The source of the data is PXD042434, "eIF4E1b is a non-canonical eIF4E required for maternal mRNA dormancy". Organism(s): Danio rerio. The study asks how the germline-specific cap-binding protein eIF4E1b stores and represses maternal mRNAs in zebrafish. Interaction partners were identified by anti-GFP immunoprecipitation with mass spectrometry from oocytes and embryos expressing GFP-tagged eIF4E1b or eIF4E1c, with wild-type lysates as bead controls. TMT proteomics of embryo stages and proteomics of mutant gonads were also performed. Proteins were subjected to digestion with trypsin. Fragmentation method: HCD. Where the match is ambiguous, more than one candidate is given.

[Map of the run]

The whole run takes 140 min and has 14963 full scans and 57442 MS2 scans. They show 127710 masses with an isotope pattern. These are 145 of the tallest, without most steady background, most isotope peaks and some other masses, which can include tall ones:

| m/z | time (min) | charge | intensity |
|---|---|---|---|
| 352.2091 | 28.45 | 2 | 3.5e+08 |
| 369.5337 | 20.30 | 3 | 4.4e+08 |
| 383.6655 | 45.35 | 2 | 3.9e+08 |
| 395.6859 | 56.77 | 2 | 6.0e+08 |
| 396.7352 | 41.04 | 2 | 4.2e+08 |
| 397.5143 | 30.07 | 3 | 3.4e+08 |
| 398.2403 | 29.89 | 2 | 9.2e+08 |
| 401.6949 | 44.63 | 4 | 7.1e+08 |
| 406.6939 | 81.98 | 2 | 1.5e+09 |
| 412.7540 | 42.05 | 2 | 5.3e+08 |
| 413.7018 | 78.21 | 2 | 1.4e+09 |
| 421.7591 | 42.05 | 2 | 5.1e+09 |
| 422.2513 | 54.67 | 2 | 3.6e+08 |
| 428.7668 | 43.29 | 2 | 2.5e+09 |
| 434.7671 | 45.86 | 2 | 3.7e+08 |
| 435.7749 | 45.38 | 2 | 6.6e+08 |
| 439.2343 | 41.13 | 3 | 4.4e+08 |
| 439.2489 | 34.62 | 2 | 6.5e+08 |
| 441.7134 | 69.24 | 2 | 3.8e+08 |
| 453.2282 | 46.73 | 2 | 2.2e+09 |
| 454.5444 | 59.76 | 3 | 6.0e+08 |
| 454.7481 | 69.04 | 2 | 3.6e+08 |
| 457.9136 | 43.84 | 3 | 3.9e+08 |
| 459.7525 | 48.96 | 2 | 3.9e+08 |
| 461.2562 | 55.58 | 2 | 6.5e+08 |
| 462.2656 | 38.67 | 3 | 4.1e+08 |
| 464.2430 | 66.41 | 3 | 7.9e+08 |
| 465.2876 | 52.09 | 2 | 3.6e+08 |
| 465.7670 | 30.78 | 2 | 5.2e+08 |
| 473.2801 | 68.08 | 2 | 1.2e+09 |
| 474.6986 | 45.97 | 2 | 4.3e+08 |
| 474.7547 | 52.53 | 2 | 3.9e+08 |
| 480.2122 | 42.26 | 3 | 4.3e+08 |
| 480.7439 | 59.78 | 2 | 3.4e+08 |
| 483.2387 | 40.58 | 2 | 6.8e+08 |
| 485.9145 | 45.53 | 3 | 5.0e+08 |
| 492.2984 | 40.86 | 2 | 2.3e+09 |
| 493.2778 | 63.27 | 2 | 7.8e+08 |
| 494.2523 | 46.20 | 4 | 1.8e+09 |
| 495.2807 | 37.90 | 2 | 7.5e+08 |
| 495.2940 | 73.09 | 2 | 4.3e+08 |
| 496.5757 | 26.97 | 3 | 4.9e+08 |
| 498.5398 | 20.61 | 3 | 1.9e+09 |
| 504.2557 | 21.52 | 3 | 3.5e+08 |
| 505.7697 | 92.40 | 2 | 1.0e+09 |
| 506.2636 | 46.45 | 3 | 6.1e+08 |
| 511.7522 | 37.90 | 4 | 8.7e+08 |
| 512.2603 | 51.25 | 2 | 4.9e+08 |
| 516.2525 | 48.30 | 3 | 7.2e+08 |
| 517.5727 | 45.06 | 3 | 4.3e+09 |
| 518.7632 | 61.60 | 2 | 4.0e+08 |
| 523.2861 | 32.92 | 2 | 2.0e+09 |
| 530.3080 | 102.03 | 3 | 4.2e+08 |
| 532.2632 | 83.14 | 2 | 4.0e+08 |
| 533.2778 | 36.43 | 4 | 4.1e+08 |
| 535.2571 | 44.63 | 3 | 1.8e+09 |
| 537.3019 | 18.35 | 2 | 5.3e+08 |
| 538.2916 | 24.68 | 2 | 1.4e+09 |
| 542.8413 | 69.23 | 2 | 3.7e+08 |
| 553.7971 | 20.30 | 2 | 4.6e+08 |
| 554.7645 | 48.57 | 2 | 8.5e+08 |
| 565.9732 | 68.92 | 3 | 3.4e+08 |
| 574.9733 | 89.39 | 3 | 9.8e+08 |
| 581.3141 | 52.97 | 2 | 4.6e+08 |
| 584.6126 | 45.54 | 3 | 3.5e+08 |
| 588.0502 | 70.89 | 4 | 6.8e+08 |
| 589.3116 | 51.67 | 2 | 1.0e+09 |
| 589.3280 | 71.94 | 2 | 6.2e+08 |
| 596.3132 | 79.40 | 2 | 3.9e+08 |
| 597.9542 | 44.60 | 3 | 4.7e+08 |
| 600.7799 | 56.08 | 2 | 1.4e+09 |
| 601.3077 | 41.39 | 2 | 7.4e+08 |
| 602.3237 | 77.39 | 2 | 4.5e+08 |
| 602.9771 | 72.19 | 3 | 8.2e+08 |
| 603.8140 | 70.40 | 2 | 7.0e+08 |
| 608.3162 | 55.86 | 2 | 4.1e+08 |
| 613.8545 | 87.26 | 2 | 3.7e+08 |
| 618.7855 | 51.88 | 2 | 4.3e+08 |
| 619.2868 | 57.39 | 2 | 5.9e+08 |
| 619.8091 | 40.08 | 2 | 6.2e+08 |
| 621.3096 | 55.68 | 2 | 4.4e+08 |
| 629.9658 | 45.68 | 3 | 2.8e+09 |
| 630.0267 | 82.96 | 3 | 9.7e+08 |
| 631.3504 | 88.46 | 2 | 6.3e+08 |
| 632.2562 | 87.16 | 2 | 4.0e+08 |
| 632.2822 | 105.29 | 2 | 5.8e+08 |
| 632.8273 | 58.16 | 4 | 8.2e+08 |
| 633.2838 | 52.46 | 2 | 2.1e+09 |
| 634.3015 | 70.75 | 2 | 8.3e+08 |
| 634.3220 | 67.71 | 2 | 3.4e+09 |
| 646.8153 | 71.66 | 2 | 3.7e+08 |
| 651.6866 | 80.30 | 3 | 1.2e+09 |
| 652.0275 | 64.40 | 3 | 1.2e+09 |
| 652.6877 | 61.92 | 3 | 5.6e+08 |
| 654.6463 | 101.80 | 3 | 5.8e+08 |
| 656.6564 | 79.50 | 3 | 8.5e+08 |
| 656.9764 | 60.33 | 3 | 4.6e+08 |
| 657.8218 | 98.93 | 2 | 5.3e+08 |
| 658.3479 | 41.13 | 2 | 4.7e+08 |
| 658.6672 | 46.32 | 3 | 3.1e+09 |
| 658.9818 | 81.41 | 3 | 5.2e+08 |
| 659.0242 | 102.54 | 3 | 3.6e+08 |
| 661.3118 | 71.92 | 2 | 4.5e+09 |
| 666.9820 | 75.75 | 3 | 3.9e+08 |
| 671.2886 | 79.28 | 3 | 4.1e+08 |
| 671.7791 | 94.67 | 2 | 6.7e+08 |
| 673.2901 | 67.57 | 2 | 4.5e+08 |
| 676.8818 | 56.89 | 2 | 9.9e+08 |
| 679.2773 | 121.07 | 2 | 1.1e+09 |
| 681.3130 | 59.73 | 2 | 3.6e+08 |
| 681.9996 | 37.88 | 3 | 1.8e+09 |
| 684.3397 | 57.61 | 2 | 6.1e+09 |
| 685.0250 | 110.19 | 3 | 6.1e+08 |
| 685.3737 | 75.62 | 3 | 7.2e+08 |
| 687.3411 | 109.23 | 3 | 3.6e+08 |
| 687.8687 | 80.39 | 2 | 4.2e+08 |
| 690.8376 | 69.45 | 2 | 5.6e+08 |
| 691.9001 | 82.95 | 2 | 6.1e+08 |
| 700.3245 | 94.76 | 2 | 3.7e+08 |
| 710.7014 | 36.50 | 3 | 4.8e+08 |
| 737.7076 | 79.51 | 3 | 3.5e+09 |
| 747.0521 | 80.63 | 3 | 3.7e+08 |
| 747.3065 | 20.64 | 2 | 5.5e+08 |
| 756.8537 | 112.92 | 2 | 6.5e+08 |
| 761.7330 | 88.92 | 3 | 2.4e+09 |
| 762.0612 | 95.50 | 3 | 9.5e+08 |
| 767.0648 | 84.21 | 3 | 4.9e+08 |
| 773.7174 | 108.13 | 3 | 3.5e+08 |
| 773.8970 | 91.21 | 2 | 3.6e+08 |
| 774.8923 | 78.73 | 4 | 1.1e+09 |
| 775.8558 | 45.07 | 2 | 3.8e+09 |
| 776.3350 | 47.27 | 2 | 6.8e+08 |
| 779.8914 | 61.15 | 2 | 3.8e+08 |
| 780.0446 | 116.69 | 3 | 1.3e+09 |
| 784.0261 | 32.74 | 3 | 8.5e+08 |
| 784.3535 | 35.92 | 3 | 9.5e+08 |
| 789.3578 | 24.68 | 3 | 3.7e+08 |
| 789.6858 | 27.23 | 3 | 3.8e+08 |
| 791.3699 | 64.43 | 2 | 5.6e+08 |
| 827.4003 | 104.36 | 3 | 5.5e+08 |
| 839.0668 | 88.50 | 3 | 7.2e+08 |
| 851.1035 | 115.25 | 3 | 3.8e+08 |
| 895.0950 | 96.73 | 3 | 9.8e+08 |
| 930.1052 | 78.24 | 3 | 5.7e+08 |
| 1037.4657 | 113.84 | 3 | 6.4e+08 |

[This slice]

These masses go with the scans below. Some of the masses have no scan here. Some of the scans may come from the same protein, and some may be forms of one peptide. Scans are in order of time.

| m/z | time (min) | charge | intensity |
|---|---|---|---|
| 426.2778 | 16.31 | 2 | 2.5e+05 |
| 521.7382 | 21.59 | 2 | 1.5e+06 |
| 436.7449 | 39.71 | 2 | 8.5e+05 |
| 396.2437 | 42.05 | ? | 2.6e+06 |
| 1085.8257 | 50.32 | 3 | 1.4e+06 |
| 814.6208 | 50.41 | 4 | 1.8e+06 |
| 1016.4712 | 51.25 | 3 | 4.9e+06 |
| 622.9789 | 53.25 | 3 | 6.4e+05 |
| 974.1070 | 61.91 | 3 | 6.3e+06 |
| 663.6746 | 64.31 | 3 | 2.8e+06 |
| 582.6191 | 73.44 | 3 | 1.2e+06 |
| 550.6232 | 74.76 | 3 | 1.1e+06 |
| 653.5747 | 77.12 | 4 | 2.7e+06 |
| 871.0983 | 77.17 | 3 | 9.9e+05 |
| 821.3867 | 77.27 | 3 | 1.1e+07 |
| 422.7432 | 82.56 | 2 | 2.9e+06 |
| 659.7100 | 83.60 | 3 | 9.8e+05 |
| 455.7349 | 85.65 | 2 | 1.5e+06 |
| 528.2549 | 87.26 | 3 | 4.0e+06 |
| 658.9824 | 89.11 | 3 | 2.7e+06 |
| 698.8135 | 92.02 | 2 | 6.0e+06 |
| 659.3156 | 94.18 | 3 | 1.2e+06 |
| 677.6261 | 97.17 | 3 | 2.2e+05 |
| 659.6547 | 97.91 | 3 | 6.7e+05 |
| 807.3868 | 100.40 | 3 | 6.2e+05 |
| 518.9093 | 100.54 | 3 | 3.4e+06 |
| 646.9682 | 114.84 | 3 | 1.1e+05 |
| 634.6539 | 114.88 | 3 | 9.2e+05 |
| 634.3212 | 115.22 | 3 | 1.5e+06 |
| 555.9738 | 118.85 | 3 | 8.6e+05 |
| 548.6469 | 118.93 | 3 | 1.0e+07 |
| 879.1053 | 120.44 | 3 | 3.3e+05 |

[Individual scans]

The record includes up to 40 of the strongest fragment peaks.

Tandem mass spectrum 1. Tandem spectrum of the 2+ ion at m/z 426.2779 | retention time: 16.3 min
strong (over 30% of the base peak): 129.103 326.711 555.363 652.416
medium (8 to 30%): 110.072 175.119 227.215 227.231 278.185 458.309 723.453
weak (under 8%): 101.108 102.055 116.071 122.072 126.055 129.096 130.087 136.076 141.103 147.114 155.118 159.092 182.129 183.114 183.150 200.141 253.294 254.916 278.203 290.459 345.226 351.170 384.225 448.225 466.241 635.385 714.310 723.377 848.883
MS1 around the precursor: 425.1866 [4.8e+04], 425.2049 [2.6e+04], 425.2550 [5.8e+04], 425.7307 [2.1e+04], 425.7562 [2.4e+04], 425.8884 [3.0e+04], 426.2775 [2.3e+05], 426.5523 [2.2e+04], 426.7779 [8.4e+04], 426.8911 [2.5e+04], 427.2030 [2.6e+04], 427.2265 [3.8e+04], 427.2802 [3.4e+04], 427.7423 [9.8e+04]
Putative IDs:
  KAPPLVAR (confidence 99%)
Protein: Sideroflexin-2 isoform X1 (sfxn2, A0AC58GUY0)
Identified fragments:
  101.108 a1
  175.119 y1
  182.129 b2-H2O
  183.114 b2-NH3
  200.141 b2
  278.185 y5^2+
  326.711 y6^2+
  345.226 y3
  458.309 y4
  555.363 y5
  635.385 y6-NH3
  652.416 y6
  723.453 y7

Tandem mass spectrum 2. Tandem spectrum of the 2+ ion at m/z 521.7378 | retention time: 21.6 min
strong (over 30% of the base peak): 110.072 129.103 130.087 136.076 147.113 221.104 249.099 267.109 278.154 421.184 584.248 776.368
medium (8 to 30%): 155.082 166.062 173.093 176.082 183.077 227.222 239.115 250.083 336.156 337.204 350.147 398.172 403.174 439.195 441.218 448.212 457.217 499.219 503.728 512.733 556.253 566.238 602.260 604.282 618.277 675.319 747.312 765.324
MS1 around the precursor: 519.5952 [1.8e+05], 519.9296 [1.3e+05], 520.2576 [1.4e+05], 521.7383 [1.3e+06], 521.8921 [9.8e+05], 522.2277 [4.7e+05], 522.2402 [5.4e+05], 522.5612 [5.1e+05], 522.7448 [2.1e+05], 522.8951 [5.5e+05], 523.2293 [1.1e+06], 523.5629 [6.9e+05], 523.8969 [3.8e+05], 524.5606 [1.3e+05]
Putative IDs:
  EHTAYYMK (confidence 99%)
Protein: Mitochondrial-processing peptidase subunit beta (uqcrc1, Q6PBH6)
Identified fragments:
  110.072 imm(H)
  129.103 y1-H2O
  130.087 y1-NH3
  136.076 imm(Y)
  147.113 y1
  155.082 internal-TA-H2O
  173.093 internal-TA
  239.115 a2
  249.099 b2-H2O
  267.109 b2
  278.154 y2
  336.156 internal-TAY
  350.147 b3-H2O
  398.172 internal-AYY
  421.184 b4-H2O
  439.195 b4
  441.218 y3
  448.212 y7-H2O^2+
  457.217 y7^2+
  499.219 internal-TAYY
  512.733 prec-H2O^2+
  584.248 b5-H2O
  602.260 b5
  604.282 y4
  675.319 y5
  747.312 b6-H2O
  765.324 b6
  776.368 y6

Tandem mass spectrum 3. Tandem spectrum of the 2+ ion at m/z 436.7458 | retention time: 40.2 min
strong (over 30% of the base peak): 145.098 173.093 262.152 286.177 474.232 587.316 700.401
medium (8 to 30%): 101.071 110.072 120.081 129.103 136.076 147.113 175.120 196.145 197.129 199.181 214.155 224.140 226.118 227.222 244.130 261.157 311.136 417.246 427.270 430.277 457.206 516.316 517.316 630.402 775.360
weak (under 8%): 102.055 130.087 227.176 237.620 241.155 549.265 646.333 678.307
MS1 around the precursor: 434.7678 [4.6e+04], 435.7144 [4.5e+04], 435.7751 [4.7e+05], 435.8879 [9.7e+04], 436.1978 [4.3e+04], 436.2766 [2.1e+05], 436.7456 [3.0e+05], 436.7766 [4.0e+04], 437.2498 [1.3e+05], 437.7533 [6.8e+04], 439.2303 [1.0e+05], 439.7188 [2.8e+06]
Putative IDs:
  TALLPDSR (confidence 99%)
Protein: Sideroflexin-2 isoform X1 (sfxn2, A0AC58GUY0)
Identified fragments:
  145.098 a2
  173.093 b2
  175.120 y1
  199.181 internal-LL-CO
  227.176 internal-LL
  237.620 y4^2+
  262.152 y2
  286.177 b3
  457.206 y4-NH3
  474.232 y4
  587.316 y5
  700.401 y6

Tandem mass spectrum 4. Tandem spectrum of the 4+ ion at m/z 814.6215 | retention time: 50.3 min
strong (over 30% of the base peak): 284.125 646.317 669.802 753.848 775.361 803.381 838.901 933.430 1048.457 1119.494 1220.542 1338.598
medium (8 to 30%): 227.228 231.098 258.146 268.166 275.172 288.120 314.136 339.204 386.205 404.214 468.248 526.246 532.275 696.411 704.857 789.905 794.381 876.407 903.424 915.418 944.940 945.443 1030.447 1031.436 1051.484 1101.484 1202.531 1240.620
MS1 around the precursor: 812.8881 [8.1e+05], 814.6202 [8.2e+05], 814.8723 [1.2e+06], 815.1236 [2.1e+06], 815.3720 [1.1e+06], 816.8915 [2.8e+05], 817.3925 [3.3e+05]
Putative IDs:
  KKS(ph)EAGIGAETADPAVAETETADGTENQEQK (confidence 90%)
Protein: Novel protein (si:dkey-238c7.16, A3KNR2)
Identified fragments:
  231.098 internal-ET
  258.146 y2-NH3
  268.166 internal-PAV
  275.172 y2
  284.125 internal-ADP
  288.120 internal-TAD
  339.204 internal-PAVA
  386.205 y3-H2O
  404.214 y3
  468.248 internal-PAVAE
  526.246 b10^2+
  532.275 y4
  646.317 y5
  669.802 b13^2+
  696.411 b7-H3PO4
  704.857 b15-H3PO4^2+
  753.848 b15^2+
  775.361 y6
  789.905 b17-H3PO4^2+
  794.381 b7
  803.381 b16^2+
  838.901 b17^2+
  876.407 y7
  903.424 b18^2+
  915.418 y8-H2O
  933.430 y8
  944.940 b19-H2O^2+
  945.443 b19-H2O^2+ isotope
  1030.447 y9-H2O
  1031.436 y9-NH3
  1048.457 y9
  1051.484 b10
  1101.484 y10-H2O
  1119.494 y10
  1202.531 y11-H2O
  1220.542 y11
  1240.620 b13-H3PO4
  1338.598 b13

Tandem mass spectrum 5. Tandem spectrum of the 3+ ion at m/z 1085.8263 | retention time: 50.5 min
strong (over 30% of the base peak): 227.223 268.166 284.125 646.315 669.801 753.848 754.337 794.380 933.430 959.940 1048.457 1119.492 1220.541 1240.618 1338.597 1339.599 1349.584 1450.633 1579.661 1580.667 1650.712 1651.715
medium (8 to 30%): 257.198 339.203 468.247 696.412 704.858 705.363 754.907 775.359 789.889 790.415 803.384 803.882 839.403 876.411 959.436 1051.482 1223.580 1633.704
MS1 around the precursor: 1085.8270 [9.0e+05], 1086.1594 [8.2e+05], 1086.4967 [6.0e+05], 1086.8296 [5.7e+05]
The same neutral mass as scan 4, at another charge and at about the same time. Recurring here: scan 4's b16^2+, y5, y6, y7, y8, y9, y10 and y11.
Putative IDs:
  KKS(ph)EAGIGAETADPAVAETETADGTENQEQK (confidence 85%)
  other (confidence 15%)
Protein: Novel protein (si:dkey-238c7.16, A3KNR2)
Identified fragments:
  257.198 b2
  268.166 internal-PAV
  284.125 internal-ADP
  339.203 internal-PAVA
  468.247 internal-PAVAE
  646.315 y5
  669.801 b13^2+
  696.412 b7-H3PO4
  704.858 b15-H3PO4^2+
  705.363 b15-H3PO4^2+ isotope
  753.848 b15^2+
  775.359 y6
  794.380 b7
  803.384 b16^2+
  803.882 b16^2+ isotope
  876.411 y7
  933.430 y8
  959.436 y18^2+
  959.940 y18^2+ isotope
  1048.457 y9
  1051.482 b10
  1119.492 y10
  1220.541 y11
  1223.580 b12
  1240.618 b13-H3PO4
  1338.597 b13
  1339.599 b13 isotope
  1349.584 y12
  1450.633 y13
  1579.661 y14
  1580.667 y14 isotope
  1650.712 y15
  1651.715 y15 isotope

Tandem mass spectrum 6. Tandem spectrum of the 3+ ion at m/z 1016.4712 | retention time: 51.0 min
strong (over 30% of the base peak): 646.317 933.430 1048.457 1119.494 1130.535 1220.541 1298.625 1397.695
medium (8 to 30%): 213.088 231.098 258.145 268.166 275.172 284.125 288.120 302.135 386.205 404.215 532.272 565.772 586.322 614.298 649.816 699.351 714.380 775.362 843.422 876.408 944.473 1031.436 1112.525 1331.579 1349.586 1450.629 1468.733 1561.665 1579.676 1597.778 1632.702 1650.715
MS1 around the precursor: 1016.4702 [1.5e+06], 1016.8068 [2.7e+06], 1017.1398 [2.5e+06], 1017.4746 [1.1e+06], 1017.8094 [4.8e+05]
Against scan 4, this peptide measures about 208.07 Da lighter. Recurring here: that scan's y4, y5, y6, y7, y8, y9, y10 and y11. Moved by the same mass, divided by the ion's charge: that scan's b7 to 586.322 (b6 here), b10 to 843.422 (b9 here), b13 to 1130.535 (b12 here), b13^2+ to 565.772 (b12^2+ here), b15^2+ to 649.816 (b14^2+ here).
Putative IDs:
  KSEAGIGAETADPAVAETETADGTENQEQK (confidence 99%)
Protein: Novel protein (si:dkey-238c7.16, A3KNR2)
Identified fragments:
  213.088 internal-DP
  231.098 internal-ET
  258.145 y2-NH3
  268.166 internal-PAV
  275.172 y2
  284.125 internal-ADP
  288.120 internal-SEA
  302.135 internal-AET
  386.205 y3-H2O
  404.215 y3
  532.272 y4
  565.772 b12^2+
  586.322 b6
  614.298 b13^2+
  646.317 y5
  649.816 b14^2+
  699.351 b15^2+
  714.380 b8
  775.362 y6
  843.422 b9
  876.408 y7
  933.430 y8
  944.473 b10
  1031.436 y9-NH3
  1048.457 y9
  1112.525 b12-H2O
  1119.494 y10
  1130.535 b12
  1220.541 y11
  1298.625 b14
  1331.579 y12-H2O
  1349.586 y12
  1397.695 b15
  1450.629 y13
  1468.733 b16
  1561.665 y14-H2O
  1579.676 y14
  1597.778 b17
  1632.702 y15-H2O
  1650.715 y15

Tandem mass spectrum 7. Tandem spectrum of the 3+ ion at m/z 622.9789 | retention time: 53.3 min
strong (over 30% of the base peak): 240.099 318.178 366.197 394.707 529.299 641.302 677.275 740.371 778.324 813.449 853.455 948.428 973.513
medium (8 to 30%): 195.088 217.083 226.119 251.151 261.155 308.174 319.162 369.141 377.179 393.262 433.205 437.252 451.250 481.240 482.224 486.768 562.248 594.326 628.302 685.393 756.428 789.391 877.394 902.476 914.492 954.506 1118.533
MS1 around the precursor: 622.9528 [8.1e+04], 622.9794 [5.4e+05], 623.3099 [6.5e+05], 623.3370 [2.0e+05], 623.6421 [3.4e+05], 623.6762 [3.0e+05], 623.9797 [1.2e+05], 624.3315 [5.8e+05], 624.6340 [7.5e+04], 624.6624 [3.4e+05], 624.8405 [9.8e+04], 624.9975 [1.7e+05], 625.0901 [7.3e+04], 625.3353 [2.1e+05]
Putative IDs:
  QQEILHGIAVTDEDGNK (confidence 99%)
Protein: Sideroflexin-2 isoform X1 (sfxn2, A0AC58GUY0)
Identified fragments:
  195.088 internal-HG
  217.083 internal-TD
  240.099 b2-NH3
  251.151 internal-LH
  261.155 y2
  308.174 internal-LHG
  318.178 y3
  366.197 b6-H2O^2+
  369.141 b3-NH3
  394.707 b7-H2O^2+
  433.205 y4
  451.250 b8-H2O^2+
  481.240 b4-H2O
  482.224 b4-NH3
  486.768 b9-H2O^2+
  562.248 y5
  594.326 b5-H2O
  628.302 y12^2+
  677.275 y6
  778.324 y7
  789.391 b7-NH3
  877.394 y8
  902.476 b8-NH3
  948.428 y9
  973.513 b9-NH3
  1118.533 y11

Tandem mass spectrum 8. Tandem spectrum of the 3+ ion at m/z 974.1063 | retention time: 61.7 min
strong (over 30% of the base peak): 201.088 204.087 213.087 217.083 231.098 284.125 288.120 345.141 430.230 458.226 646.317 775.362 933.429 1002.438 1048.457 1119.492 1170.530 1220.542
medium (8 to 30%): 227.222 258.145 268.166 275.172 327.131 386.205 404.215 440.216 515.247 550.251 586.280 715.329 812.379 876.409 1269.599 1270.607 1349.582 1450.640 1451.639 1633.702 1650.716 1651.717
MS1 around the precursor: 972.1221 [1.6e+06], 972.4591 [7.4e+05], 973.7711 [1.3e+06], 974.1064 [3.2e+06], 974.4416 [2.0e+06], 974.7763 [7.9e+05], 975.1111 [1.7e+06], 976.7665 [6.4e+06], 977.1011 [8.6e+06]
Putative IDs:
  SEAGIGAETADPAVAETETADGTENQEQK selected as M+1 (confidence 99%)
Protein: Novel protein (si:dkey-238c7.16, A3KNR2)
Identified fragments:
  201.088 internal-EA
  213.087 internal-DP
  217.083 b2
  231.098 internal-ET
  258.145 y2-NH3
  268.166 internal-PAV
  275.172 y2
  284.125 internal-ADP
  288.120 b3
  327.131 b4-H2O
  345.141 b4
  386.205 y3-H2O
  404.215 y3
  430.230 a5
  440.216 b5-H2O
  458.226 b5
  515.247 b6
  586.280 b7
  646.317 y5
  715.329 b8
  775.362 y6
  876.409 y7
  933.429 y8
  1002.438 b11
  1048.457 y9
  1119.492 y10
  1170.530 b13
  1220.542 y11
  1269.599 b14
  1270.607 b14 isotope
  1349.582 y12
  1450.640 y13
  1451.639 y13 isotope
  1650.716 y15
  1651.717 y15 isotope

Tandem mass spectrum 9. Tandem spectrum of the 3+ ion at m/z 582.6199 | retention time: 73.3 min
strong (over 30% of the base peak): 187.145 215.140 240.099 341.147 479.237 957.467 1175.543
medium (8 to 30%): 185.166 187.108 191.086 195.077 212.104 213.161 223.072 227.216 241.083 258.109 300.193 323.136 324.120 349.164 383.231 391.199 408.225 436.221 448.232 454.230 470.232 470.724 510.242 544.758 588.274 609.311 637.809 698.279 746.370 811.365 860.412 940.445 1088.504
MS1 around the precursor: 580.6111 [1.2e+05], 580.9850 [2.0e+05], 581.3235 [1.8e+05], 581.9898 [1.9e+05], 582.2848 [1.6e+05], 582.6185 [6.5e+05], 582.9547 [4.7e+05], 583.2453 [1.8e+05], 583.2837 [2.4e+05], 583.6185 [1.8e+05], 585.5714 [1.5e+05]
Putative IDs:
  EQTLVSMPNHVC[+45.9877]TLK (confidence 90%)
Protein: Translocation protein SEC63 homolog (sec63, Q6DGY6)
Identified fragments:
  185.166 internal-LV-CO
  187.108 internal-VS
  187.145 internal-TL-CO
  212.104 internal-PN
  213.161 internal-LV
  215.140 internal-TL
  240.099 b2-H2O
  241.083 b2-NH3
  258.109 b2
  300.193 internal-LVS
  341.147 b3-H2O
  349.164 internal-PNH
  448.232 internal-PNHV
  454.230 b4-H2O
  470.232 y8-H2O^2+
  470.724 y8-NH3^2+
  479.237 y8^2+
  510.242 y4
  544.758 y9^2+
  588.274 y10^2+
  609.311 y5
  637.809 y11^2+
  698.279 internal-PNHVC[+45.9877]T
  746.370 y6
  860.412 y7
  940.445 y8-NH3
  957.467 y8
  1088.504 y9
  1175.543 y10

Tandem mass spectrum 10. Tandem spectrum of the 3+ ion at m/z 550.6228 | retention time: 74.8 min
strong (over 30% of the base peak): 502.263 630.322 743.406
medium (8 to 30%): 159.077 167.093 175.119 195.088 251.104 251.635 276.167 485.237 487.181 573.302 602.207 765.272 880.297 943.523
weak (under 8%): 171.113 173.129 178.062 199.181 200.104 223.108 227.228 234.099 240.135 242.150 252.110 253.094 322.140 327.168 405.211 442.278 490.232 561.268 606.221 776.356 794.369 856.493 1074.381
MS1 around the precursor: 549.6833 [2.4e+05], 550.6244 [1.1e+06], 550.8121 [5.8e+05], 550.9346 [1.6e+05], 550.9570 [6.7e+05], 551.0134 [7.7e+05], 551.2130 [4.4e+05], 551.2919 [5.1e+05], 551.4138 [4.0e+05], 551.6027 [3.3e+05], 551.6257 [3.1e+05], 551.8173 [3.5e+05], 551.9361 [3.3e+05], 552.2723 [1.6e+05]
Putative IDs:
  ASVSYAQSLLGAPETR (confidence 99%)
Protein: Mitochondrial-processing peptidase subunit beta (uqcrc1, Q6PBH6)
Identified fragments:
  159.077 b2
  171.113 internal-LG
  175.119 y1
  200.104 internal-AQ
  223.108 internal-SY-CO
  240.135 b3-H2O
  242.150 internal-LGA
  251.104 internal-SY
  251.635 y4^2+
  276.167 y2
  322.140 internal-SYA
  327.168 b4-H2O
  405.211 y3
  485.237 y4-NH3
  490.232 b5-H2O
  502.263 y4
  561.268 b6-H2O
  573.302 y5
  630.322 y6
  743.406 y7
  776.356 b8-H2O
  794.369 b8
  856.493 y8
  943.523 y9

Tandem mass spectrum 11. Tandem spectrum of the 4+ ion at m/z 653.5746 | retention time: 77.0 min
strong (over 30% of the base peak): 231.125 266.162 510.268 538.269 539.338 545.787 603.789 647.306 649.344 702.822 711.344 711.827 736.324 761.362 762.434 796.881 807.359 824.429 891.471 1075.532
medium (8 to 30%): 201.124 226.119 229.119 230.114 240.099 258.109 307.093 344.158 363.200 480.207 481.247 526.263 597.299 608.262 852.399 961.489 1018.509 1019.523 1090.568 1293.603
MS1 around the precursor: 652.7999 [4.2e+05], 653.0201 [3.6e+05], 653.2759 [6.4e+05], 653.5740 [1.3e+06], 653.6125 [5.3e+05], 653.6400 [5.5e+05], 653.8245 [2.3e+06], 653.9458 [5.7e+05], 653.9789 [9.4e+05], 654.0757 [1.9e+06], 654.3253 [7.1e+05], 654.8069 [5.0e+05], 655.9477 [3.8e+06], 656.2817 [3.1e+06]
Putative IDs:
  KHPQSALEQAVESMGGHLNAYTSR (confidence 99%)
Protein: Mitochondrial-processing peptidase subunit beta (uqcrc1, Q6PBH6)
Identified fragments:
  201.124 internal-VE-CO
  226.119 internal-PQ
  229.119 internal-VE
  230.114 internal-EQ-CO
  240.099 internal-EQ-H2O
  258.109 internal-EQ
  266.162 b2
  363.200 y3
  481.247 y8^2+
  510.268 b9^2+
  526.263 y4
  538.269 y10^2+
  545.787 b10^2+
  597.299 y5
  603.789 y11^2+
  647.306 y12^2+
  649.344 b6
  702.822 y13-H2O^2+
  711.344 y6
  711.827 y13^2+
  761.362 y14^2+
  762.434 b7
  796.881 y15^2+
  824.429 y7
  852.399 y16-NH3^2+
  891.471 b8
  961.489 y8
  1018.509 y9
  1019.523 b9
  1075.532 y10
  1090.568 b10
  1293.603 y12

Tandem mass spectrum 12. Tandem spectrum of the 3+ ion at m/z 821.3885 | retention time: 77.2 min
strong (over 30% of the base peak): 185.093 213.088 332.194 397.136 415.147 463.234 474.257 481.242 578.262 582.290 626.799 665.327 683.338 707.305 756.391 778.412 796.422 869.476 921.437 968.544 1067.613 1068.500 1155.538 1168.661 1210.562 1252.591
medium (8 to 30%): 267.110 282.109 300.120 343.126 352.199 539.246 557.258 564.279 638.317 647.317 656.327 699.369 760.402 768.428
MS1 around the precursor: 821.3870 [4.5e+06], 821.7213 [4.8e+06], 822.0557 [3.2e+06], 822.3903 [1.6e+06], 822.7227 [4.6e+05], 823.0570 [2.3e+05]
Putative IDs:
  LTHETTLPDSDPSFTLEDMGQK (confidence 99%)
Protein: Novel protein (si:dkey-238c7.16, A3KNR2)
Identified fragments:
  185.093 internal-PS
  213.088 internal-PD
  267.110 internal-HE
  282.109 internal-PDS-H2O
  300.120 internal-PDS
  332.194 y3
  352.199 b3
  415.147 internal-PDSD
  463.234 y4
  481.242 b4
  564.279 b5-H2O
  578.262 y5
  582.290 b5
  626.799 y11^2+
  665.327 b6-H2O
  683.338 b6
  707.305 y6
  768.428 a7
  778.412 b7-H2O
  796.422 b7
  921.437 y8
  1068.500 y9
  1155.538 y10
  1210.562 b11
  1252.591 y11

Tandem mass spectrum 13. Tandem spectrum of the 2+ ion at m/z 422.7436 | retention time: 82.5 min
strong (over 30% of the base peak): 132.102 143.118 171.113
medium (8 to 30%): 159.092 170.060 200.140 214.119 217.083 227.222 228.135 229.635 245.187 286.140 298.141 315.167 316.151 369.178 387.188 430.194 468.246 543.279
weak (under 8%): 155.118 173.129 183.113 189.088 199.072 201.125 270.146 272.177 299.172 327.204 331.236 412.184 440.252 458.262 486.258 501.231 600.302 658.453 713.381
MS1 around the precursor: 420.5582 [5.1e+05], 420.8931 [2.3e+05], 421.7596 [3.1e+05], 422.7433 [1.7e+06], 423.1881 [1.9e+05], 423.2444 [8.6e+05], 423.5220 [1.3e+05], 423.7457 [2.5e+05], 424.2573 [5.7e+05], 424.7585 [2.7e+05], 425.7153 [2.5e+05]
Putative IDs:
  AVDTVNLI (confidence 90%)
Protein: Novel protein (si:dkey-238c7.16, A3KNR2)
Identified fragments:
  132.102 y1
  143.118 a2
  171.113 b2
  173.129 internal-TV-CO
  183.113 internal-TV-H2O
  189.088 internal-DT-CO
  199.072 internal-DT-H2O
  200.140 internal-NL-CO
  201.125 internal-TV
  214.119 internal-VN
  217.083 internal-DT
  228.135 internal-NL
  245.187 y2
  286.140 b3
  298.141 internal-VDT-H2O
  315.167 internal-TVN
  316.151 internal-VDT
  327.204 internal-VNL
  369.178 b4-H2O
  387.188 b4
  430.194 internal-DTVN
  458.262 a5
  468.246 b5-H2O
  486.258 b5
  600.302 b6
  713.381 b7

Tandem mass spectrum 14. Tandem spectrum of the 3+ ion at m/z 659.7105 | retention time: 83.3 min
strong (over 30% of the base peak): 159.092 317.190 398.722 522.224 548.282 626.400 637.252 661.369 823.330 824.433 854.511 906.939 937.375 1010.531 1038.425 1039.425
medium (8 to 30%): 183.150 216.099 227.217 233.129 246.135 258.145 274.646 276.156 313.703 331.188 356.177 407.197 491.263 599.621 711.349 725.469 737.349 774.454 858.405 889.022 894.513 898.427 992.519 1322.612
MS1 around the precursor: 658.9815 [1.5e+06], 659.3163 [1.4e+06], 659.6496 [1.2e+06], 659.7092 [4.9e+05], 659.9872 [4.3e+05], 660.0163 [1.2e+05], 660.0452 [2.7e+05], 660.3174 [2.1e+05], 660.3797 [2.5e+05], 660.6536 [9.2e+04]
Putative IDs:
  EAIIRPTDNIEVPQLIR (confidence 90%)
Protein: Translocation protein SEC63 homolog (sec63, Q6DGY6)
Identified fragments:
  313.703 y5^2+
  626.400 y5
  725.469 y6
  854.511 y7
  889.022 y15^2+
  992.519 b9-H2O
  1010.531 b9

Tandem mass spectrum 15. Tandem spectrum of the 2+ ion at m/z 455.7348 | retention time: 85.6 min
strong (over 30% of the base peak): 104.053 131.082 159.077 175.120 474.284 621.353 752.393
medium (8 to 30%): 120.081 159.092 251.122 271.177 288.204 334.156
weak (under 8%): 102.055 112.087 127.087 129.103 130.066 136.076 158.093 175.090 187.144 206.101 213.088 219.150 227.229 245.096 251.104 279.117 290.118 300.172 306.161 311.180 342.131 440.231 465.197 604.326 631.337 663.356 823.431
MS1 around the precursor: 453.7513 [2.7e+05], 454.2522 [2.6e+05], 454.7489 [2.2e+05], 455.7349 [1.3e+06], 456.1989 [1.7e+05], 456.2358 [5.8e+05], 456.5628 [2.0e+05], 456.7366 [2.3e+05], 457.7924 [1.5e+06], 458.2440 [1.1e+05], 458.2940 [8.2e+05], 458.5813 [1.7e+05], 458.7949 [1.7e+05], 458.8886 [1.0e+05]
Putative IDs:
  SAMFWLR (confidence 99%)
Protein: Mitochondrial-processing peptidase subunit beta (uqcrc1, Q6PBH6)
Identified fragments:
  104.053 imm(M)
  112.087 imm(R-NH3)
  120.081 imm(F)
  131.082 a2
  158.093 y1-NH3
  159.077 b2
  159.092 imm(W)
  175.120 y1
  251.122 internal-MF-CO
  271.177 y2-NH3
  279.117 internal-MF
  288.204 y2
  290.118 b3
  300.172 internal-WL
  306.161 internal-FW-CO
  311.180 y4^2+
  334.156 internal-FW
  465.197 internal-MFW
  474.284 y3
  604.326 y4-NH3
  621.353 y4
  752.393 y5
  823.431 y6

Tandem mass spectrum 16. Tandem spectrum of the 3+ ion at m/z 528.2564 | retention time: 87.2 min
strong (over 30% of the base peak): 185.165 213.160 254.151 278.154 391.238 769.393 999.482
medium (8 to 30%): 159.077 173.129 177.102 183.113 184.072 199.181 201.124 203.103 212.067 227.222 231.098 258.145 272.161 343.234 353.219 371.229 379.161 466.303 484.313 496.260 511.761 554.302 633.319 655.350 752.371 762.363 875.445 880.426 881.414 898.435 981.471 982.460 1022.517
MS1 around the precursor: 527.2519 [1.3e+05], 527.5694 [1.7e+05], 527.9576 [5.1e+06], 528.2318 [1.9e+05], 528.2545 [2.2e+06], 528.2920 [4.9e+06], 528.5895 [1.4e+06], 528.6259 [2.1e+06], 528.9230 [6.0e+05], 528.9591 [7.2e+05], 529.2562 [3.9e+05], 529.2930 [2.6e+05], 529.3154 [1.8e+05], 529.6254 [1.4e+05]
Putative IDs:
  NNGAGFFLEHMAFK (confidence 90%)
Protein: Mitochondrial-processing peptidase subunit beta (uqcrc1, Q6PBH6)
Identified fragments:
  183.113 y3^2+
  212.067 b2-NH3
  496.260 y4
  511.761 y8^2+
  633.319 y5
  762.363 y6
  875.445 y7
  1022.517 y8
Another precursor seems to contribute: VLLSAVTENTYLMK, charge 3, m/z 527.96; its peaks: b2 213.160, y2 278.154, y3 391.238, b5 484.313, y4 554.302, y5 655.350, y6 769.393, y7 898.435, y8 999.482

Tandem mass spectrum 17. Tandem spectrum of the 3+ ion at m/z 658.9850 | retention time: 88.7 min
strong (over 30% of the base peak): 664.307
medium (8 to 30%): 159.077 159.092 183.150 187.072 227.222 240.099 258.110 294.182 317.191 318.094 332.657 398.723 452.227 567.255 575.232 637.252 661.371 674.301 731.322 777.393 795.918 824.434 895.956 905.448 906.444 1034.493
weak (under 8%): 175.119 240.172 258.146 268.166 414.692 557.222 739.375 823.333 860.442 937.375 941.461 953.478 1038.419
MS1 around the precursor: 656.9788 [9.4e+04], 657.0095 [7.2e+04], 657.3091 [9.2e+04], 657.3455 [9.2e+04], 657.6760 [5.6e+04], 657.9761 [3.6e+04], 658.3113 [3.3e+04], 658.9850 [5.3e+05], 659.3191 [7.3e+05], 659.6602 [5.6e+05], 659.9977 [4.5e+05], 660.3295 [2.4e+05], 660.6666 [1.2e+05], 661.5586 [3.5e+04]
Putative IDs:
  C[+45.9877]PAVSAVGPIEQLPDYNR (confidence 90%)
Protein: Mitochondrial-processing peptidase subunit beta (uqcrc1, Q6PBH6)
Identified fragments:
  159.077 internal-SA
  175.119 y1
  240.099 internal-EQ-H2O
  258.110 internal-EQ
  258.146 internal-AVS
  268.166 internal-PAV
  318.094 b3
  332.657 y5^2+
  452.227 y3
  557.222 b6-H2O
  567.255 y4
  575.232 b6
  664.307 y5
  674.301 b7
  731.322 b8
  777.393 y6
  905.448 y7
  906.444 y7 isotope
  941.461 b10
  1034.493 y8

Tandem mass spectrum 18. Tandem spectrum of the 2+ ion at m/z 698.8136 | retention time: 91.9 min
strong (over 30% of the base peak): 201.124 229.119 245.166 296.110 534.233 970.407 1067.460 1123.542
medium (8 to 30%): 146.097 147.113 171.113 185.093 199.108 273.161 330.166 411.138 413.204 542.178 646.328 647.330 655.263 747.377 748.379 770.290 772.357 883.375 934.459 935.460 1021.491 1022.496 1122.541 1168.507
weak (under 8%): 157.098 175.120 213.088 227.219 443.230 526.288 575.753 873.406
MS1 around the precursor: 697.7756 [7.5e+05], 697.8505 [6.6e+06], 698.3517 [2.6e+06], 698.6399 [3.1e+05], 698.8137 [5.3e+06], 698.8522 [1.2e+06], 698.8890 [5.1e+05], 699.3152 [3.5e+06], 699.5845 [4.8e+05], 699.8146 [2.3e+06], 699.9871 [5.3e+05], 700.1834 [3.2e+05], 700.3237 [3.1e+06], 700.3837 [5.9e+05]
Putative IDs:
  VETPSLDLMDC[+45.9877]K (confidence 90%)
Protein: Novel protein (si:dkey-238c7.16, A3KNR2)
Identified fragments:
  147.113 y1
  157.098 internal-PS-CO
  171.113 internal-TP-CO
  185.093 internal-PS
  199.108 internal-TP
  201.124 a2
  229.119 b2
  296.110 y2
  330.166 b3
  411.138 y3
  413.204 internal-PSLD
  526.288 internal-PSLDL
  534.233 y9^2+
  542.178 y4
  575.753 y10-H2O^2+
  655.263 y5
  770.290 y6
  883.375 y7
  970.407 y8
  1067.460 y9
  1168.507 y10

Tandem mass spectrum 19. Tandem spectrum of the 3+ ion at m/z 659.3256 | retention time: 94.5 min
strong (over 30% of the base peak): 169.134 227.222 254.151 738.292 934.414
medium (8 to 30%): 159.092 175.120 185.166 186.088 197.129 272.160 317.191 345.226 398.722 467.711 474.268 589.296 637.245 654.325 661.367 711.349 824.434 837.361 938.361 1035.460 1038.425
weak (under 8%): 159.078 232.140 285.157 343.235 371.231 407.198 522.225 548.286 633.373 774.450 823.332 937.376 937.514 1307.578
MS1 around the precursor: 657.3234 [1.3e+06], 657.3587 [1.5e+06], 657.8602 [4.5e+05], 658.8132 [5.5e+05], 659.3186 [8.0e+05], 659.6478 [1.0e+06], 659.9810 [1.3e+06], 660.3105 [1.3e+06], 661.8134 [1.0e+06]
Putative IDs:
  ASLVGQLNGTTPVC[+45.9877]DEIGR (confidence 90%)
Protein: Mitochondrial-processing peptidase subunit beta (uqcrc1, Q6PBH6)
Identified fragments:
  159.078 b2
  169.134 internal-PV-CO
  175.120 y1
  186.088 internal-GQ
  197.129 internal-PV
  232.140 y2
  254.151 b3-H2O
  272.160 b3
  285.157 internal-VGQ
  343.235 a4
  345.226 y3
  371.231 b4
  467.711 y8^2+
  474.268 y4
  589.296 y5
  738.292 y6
  837.361 y7
  934.414 y8
  1035.460 y9
  1307.578 y12

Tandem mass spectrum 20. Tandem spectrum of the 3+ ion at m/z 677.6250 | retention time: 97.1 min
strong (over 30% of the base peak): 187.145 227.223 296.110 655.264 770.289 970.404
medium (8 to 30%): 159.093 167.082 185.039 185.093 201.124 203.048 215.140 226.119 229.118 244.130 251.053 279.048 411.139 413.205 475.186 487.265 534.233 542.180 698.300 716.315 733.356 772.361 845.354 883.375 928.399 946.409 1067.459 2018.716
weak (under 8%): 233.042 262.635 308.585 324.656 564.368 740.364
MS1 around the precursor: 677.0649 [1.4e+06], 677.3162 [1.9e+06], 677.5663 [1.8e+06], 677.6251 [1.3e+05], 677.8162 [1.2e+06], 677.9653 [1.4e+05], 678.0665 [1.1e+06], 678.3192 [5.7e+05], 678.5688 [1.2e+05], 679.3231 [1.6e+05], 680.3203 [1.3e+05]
Relative to scan 18, the neutral mass is about 634.24 Da heavier. Recurring here: scan 18's y3, y4, y5, y6, y7, y8, y9 and y9^2+.
Putative IDs:
  EC[+45.9877]LDKVETPSLDLMDC[+45.9877]K (confidence 90%)
Protein: Novel protein (si:dkey-238c7.16, A3KNR2)
Identified fragments:
  167.082 internal-PS-H2O
  185.093 internal-PS
  201.124 internal-SL
  229.118 internal-LD
  244.130 internal-DK
  251.053 a2
  279.048 b2
  296.110 y2
  411.139 y3
  413.205 internal-PSLD
  475.186 internal-DLMD
  534.233 y9^2+
  542.180 y4
  655.264 y5
  716.315 b6-H2O
  770.289 y6
  845.354 b7-H2O
  883.375 y7
  946.409 b8-H2O
  970.404 y8
  1067.459 y9

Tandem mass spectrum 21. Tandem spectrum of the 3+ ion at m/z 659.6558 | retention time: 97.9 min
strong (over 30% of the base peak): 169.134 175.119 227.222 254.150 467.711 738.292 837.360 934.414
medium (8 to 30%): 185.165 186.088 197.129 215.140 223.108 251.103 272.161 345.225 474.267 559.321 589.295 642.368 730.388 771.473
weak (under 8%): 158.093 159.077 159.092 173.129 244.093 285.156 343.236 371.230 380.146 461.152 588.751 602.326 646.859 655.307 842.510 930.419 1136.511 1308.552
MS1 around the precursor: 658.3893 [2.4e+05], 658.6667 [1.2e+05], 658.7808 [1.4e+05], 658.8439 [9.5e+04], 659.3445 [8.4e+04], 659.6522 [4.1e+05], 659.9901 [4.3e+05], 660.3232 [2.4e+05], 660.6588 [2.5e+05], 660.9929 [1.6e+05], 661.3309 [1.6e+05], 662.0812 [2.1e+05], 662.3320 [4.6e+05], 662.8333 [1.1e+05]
Against scan 19, the neutral mass is about 0.99 Da heavier. Recurring here: that scan's y1, y3, y4, y5, y6, y7, y8 and y8^2+. Moved by the same mass: that scan's y12 to 1308.552.
Putative IDs:
  ASLVGQLN[+0.9840]GTTPVC[+45.9877]DEIGR (confidence 85%)
  other (confidence 15%)
Protein: Mitochondrial-processing peptidase subunit beta (uqcrc1, Q6PBH6)
Identified fragments:
  158.093 y1-NH3
  159.077 b2
  169.134 internal-PV-CO
  175.119 y1
  186.088 internal-GQ
  197.129 internal-PV
  254.150 b3-H2O
  272.161 b3
  285.156 internal-VGQ
  343.236 a4
  345.225 y3
  371.230 b4
  461.152 internal-PVC[+45.9877]D
  467.711 y8^2+
  474.267 y4
  588.751 y11-NH3^2+
  589.295 y5
  738.292 y6
  837.360 y7
  934.414 y8
  1136.511 y10
  1308.552 y12

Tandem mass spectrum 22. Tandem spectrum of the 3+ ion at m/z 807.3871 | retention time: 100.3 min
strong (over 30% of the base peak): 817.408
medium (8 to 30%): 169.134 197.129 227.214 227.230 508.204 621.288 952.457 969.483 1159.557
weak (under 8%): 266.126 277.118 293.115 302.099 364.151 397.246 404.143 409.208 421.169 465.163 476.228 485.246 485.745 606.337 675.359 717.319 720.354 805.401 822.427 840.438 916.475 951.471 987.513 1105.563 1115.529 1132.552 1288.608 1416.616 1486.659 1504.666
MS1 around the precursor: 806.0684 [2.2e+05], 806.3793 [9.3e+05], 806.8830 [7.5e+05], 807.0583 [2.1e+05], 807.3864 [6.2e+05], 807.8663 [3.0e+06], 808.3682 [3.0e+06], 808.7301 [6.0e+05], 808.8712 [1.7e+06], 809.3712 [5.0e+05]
Putative IDs:
  QHLGGISFEYEGDAVPVLSPC[+45.9877]R (confidence 90%)
Protein: Mitochondrial-processing peptidase subunit beta (uqcrc1, Q6PBH6)
Identified fragments:
  169.134 internal-VP-CO
  197.129 internal-VP
  266.126 b2
  277.118 internal-FE
  293.115 internal-EY
  302.099 internal-EGD
  364.151 internal-SFE
  397.246 internal-PVLS
  404.143 y3-NH3
  409.208 y7^2+
  421.169 y3
  465.163 internal-YEGD
  476.228 b5-NH3
  485.246 b9^2+
  485.745 y9-NH3^2+
  508.204 y4
  606.337 b6
  621.288 y5
  675.359 b7-H2O
  717.319 b13^2+
  720.354 y6
  817.408 y7
  822.427 b8-H2O
  840.438 b8
  916.475 y8
  951.471 b9-H2O
  952.457 b9-NH3
  969.483 b9
  987.513 y9
  1115.529 b10-NH3
  1132.552 b10
  1159.557 y11
  1288.608 y12
  1416.616 b13-NH3
  1486.659 b14-H2O
  1504.666 b14

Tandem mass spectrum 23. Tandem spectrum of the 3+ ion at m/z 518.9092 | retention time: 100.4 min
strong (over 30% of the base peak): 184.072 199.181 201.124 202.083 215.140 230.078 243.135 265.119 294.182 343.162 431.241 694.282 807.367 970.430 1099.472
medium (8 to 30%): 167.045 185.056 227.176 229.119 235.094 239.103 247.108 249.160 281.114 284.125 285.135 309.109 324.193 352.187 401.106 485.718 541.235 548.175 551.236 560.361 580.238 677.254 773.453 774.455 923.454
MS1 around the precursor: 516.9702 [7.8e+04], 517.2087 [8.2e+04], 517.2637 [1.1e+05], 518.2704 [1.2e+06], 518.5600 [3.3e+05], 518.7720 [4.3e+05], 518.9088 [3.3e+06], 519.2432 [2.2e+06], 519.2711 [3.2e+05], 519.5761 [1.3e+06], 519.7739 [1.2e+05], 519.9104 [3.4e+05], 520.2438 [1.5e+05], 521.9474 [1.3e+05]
Putative IDs:
  NDLLEYINC[+45.9877]HFK (confidence 90%)
Protein: Mitochondrial-processing peptidase subunit beta (uqcrc1, Q6PBH6)
Identified fragments:
  199.181 internal-LL-CO
  201.124 internal-DL-CO
  202.083 a2
  215.140 internal-LE-CO
  227.176 internal-LL
  229.119 internal-DL
  230.078 b2
  243.135 internal-LE
  285.135 internal-HF
  294.182 y2
  343.162 b3
  401.106 internal-NC[+45.9877]H
  431.241 y3
  485.718 y7^2+
  541.235 y8-H2O^2+
  548.175 internal-NC[+45.9877]HF
  580.238 y4
  677.254 y5-NH3
  694.282 y5
  807.367 y6
  970.430 y7
  1099.472 y8

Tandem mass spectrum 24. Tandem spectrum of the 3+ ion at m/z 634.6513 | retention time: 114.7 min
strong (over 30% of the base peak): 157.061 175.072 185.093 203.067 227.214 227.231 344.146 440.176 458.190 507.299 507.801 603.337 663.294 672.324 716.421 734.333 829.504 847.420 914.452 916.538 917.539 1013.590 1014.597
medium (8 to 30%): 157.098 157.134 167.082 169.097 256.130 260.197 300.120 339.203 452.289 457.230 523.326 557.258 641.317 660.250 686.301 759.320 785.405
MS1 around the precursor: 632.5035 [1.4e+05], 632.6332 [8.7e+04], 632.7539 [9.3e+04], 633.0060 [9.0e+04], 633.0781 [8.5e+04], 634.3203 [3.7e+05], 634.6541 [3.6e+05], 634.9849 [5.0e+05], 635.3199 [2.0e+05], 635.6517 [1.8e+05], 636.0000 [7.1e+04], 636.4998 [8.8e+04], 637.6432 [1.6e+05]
Putative IDs:
  SDPASSDVEPSLLDDLLK selected as M+1 (confidence 99%)
Protein: Novel protein (si:dkey-238c7.16, A3KNR2)
Identified fragments:
  175.072 a2
  203.067 b2
  256.130 internal-PAS
  260.197 y2
  300.120 b3
  344.146 internal-DVE
  440.176 b5-H2O
  457.230 internal-LLDD
  458.190 b5
  507.299 y9^2+
  507.801 y9^2+ isotope
  557.258 internal-PASSDV
  603.337 y5
  641.317 internal-PSLLDD
  660.250 b7
  716.421 y6
  759.320 b8
  829.504 y7
  916.538 y8
  917.539 y8 isotope
  1013.590 y9
  1014.597 y9 isotope

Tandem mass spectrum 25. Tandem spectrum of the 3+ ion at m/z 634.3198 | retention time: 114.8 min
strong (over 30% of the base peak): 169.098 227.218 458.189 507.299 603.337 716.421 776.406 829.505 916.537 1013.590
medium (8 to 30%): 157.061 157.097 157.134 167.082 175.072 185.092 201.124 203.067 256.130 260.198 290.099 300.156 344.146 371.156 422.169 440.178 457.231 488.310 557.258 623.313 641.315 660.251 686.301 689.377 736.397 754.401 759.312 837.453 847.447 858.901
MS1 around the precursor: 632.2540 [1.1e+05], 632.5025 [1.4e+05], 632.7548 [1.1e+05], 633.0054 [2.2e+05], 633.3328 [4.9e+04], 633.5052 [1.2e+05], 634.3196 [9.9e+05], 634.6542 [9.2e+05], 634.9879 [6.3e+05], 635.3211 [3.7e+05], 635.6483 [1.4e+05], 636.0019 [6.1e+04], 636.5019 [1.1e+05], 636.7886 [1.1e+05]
Putative IDs:
  SDPASSDVEPSLLDDLLK (confidence 99%)
Protein: Novel protein (si:dkey-238c7.16, A3KNR2)
Identified fragments:
  157.097 internal-PS-CO
  167.082 internal-PS-H2O
  169.098 internal-PA
  175.072 a2
  185.092 internal-PS
  201.124 internal-SL
  203.067 b2
  256.130 internal-PAS
  260.198 y2
  290.099 internal-SSD
  344.146 internal-DVE
  371.156 b4
  440.178 b5-H2O
  457.231 internal-LLDD
  458.189 b5
  488.310 y4
  507.299 y9^2+
  557.258 internal-PASSDV
  603.337 y5
  641.315 internal-PSLLDD
  660.251 b7
  716.421 y6
  759.312 b8
  829.505 y7
  916.537 y8
  1013.590 y9

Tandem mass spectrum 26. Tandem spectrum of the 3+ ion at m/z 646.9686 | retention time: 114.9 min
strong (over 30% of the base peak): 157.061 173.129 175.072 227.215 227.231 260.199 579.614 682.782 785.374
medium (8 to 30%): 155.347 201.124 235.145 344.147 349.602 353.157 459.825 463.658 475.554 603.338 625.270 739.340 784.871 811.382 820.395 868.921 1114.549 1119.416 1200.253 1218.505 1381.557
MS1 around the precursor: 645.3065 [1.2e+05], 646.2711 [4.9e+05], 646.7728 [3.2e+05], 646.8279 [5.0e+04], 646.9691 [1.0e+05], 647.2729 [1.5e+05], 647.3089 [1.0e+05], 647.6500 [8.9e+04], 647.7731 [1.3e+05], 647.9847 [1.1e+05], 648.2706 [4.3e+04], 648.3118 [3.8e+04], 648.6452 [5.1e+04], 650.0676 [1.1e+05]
Putative IDs:
  SDPASSDVEPSLLDDLLK, carrying a calcium ion in place of two protons (+37.947 Da) at an undetermined site (confidence 40%)
  other (confidence 60%)
Protein: Novel protein (si:dkey-238c7.16, A3KNR2), if the peptide is right
Identified fragments:
  175.072 a2
  260.199 y2
  579.614 y16^3+
  603.338 y5
  784.871 y14^2+
  785.374 y14^2+ isotope
  811.382 y15-H2O^2+
  820.395 y15^2+
  868.921 y16^2+

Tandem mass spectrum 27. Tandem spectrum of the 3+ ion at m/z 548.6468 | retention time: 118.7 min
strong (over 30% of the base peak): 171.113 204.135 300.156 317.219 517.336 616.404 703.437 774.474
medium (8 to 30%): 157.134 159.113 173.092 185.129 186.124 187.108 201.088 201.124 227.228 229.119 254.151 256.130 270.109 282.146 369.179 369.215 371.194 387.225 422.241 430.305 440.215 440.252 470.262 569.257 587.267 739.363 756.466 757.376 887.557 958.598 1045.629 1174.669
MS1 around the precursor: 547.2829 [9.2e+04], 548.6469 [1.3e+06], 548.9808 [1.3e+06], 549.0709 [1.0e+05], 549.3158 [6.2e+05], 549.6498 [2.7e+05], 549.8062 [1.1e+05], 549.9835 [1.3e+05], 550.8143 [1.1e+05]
Putative IDs:
  GIEAVESALASVSLIGK (confidence 99%)
Protein: Novel protein (si:dkey-238c7.16, A3KNR2)
Identified fragments:
  157.134 internal-AL-CO
  159.113 y3^2+
  171.113 b2
  173.092 internal-EA-CO
  185.129 internal-AL
  186.124 y2-H2O
  187.108 y2-NH3
  201.088 internal-EA
  201.124 internal-SL
  204.135 y2
  229.119 internal-VE
  282.146 b3-H2O
  300.156 b3
  317.219 y3
  371.194 b4
  387.225 internal-SVSL
  430.305 y4
  470.262 b5
  517.336 y5
  616.404 y6
  703.437 y7
  739.363 b8-H2O
  756.466 y8-H2O
  757.376 b8
  774.474 y8
  887.557 y9
  958.598 y10
  1045.629 y11
  1174.669 y12

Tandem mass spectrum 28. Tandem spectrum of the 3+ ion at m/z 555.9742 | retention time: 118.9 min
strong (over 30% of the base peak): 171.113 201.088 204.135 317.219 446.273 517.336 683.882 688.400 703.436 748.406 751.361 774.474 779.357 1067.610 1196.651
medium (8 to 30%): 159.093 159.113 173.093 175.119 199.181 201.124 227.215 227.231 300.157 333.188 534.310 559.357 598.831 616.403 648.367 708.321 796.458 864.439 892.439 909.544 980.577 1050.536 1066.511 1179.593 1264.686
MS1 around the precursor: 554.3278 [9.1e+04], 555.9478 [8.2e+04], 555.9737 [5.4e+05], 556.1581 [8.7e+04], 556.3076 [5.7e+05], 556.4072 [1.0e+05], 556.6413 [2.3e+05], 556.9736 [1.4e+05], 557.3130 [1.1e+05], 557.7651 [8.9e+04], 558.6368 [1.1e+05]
Putative IDs: no peptide assigned

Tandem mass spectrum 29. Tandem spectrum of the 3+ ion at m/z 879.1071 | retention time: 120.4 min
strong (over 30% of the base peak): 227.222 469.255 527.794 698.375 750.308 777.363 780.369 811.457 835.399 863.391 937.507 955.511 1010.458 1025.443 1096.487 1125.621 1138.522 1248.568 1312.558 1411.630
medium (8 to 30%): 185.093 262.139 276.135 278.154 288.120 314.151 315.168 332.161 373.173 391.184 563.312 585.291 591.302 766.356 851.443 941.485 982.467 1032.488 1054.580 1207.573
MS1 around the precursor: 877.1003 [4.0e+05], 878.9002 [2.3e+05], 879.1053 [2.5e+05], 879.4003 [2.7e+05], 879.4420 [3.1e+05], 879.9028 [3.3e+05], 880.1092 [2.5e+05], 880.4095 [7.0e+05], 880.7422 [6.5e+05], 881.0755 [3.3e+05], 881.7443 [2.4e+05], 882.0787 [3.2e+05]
Putative IDs:
  SPISEALISGVAVVSEAM(ox)TGETVEDK (confidence 98%)
Protein: Novel protein (si:dkey-238c7.16, A3KNR2)
Identified fragments:
  185.093 b2
  262.139 y2
  288.120 internal-SEA
  315.168 internal-SGVA
  373.173 y3-H2O
  391.184 y3
  585.291 b6
  591.302 y5
  698.375 b7
  777.363 y7
  811.457 b8
  937.507 b10-H2O
  955.511 b10
  1025.443 y9
  1032.488 y10-CH4SO
  1054.580 b11
  1096.487 y10
  1125.621 b12
  1248.568 y12-CH4SO
  1312.558 y12
  1411.630 y13

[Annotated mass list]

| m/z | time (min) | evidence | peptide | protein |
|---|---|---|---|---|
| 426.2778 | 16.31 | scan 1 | KAPPLVAR | sfxn2 |
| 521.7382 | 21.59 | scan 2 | EHTAYYMK | uqcrc1 |
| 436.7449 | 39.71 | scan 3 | TALLPDSR | sfxn2 |
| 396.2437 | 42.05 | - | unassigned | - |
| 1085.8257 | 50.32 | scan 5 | KKS(ph)EAGIGAETADPAVAETETADGTENQEQK | si:dkey-238c7.16 |
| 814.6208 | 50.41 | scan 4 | KKS(ph)EAGIGAETADPAVAETETADGTENQEQK | si:dkey-238c7.16 |
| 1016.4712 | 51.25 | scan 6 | KSEAGIGAETADPAVAETETADGTENQEQK | si:dkey-238c7.16 |
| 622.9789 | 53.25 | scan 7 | QQEILHGIAVTDEDGNK | sfxn2 |
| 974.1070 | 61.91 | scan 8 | SEAGIGAETADPAVAETETADGTENQEQK selected as M+1 | si:dkey-238c7.16 |
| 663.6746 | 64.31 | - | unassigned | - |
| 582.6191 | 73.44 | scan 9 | EQTLVSMPNHVC[+45.9877]TLK | sec63 |
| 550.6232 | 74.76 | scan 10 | ASVSYAQSLLGAPETR | uqcrc1 |
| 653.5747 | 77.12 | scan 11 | KHPQSALEQAVESMGGHLNAYTSR | uqcrc1 |
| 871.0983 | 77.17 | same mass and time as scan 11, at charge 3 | KHPQSALEQAVESMGGHLNAYTSR | uqcrc1 |
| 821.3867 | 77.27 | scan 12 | LTHETTLPDSDPSFTLEDMGQK | si:dkey-238c7.16 |
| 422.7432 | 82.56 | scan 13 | AVDTVNLI | si:dkey-238c7.16 |
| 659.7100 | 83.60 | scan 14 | EAIIRPTDNIEVPQLIR | sec63 |
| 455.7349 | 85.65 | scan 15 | SAMFWLR | uqcrc1 |
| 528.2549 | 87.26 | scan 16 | NNGAGFFLEHMAFK | uqcrc1 |
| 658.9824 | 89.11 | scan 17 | C[+45.9877]PAVSAVGPIEQLPDYNR | uqcrc1 |
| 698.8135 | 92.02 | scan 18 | VETPSLDLMDC[+45.9877]K | si:dkey-238c7.16 |
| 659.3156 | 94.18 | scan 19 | ASLVGQLNGTTPVC[+45.9877]DEIGR | uqcrc1 |
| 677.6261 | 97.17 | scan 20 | EC[+45.9877]LDKVETPSLDLMDC[+45.9877]K | si:dkey-238c7.16 |
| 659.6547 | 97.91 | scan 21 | ASLVGQLN[+0.9840]GTTPVC[+45.9877]DEIGR | uqcrc1 |
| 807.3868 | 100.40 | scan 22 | QHLGGISFEYEGDAVPVLSPC[+45.9877]R | uqcrc1 |
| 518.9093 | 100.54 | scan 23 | NDLLEYINC[+45.9877]HFK | uqcrc1 |
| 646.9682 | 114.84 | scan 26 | SDPASSDVEPSLLDDLLK and a calcium ion in place of two protons (+37.947 Da), position not fixed by the fragments (only a guess) | si:dkey-238c7.16, if the peptide is right |
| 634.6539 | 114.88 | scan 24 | SDPASSDVEPSLLDDLLK selected as M+1 | si:dkey-238c7.16 |
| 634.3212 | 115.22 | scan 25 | SDPASSDVEPSLLDDLLK | si:dkey-238c7.16 |
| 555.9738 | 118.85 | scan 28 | unassigned | - |
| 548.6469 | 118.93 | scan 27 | GIEAVESALASVSLIGK | si:dkey-238c7.16 |
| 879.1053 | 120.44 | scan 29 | SPISEALISGVAVVSEAM(ox)TGETVEDK | si:dkey-238c7.16 |

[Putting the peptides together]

- Scans 1, 3 and 7: 3 peptides of Sideroflexin-2 isoform X1 (sfxn2, A0AC58GUY0). These scans cover residues 50-57, 185-192 and 212-228 of its 337 residues.
- Scans 2, 10, 11, 15, 16, 17, 19, 21, 22 and 23: 9 peptides of Mitochondrial-processing peptidase subunit beta (uqcrc1, Q6PBH6). These scans cover residues 28-43, 80-93, 97-128, 208-219, 242-263, 391-409, 447-464 and 467-473 of its 474 residues.
- Scans 4, 5, 6, 8, 12, 13, 18, 20, 24, 25, 27 and 29: 10 peptides of Novel protein (si:dkey-238c7.16, A3KNR2). These scans cover residues 8-38, 86-102, 113-156 and 166-212 of its 212 residues. Scan 26 may belong here too.
- Scans 9 and 14: 2 peptides of Translocation protein SEC63 homolog (sec63, Q6DGY6). These scans cover residues 263-279 and 653-667 of its 751 residues.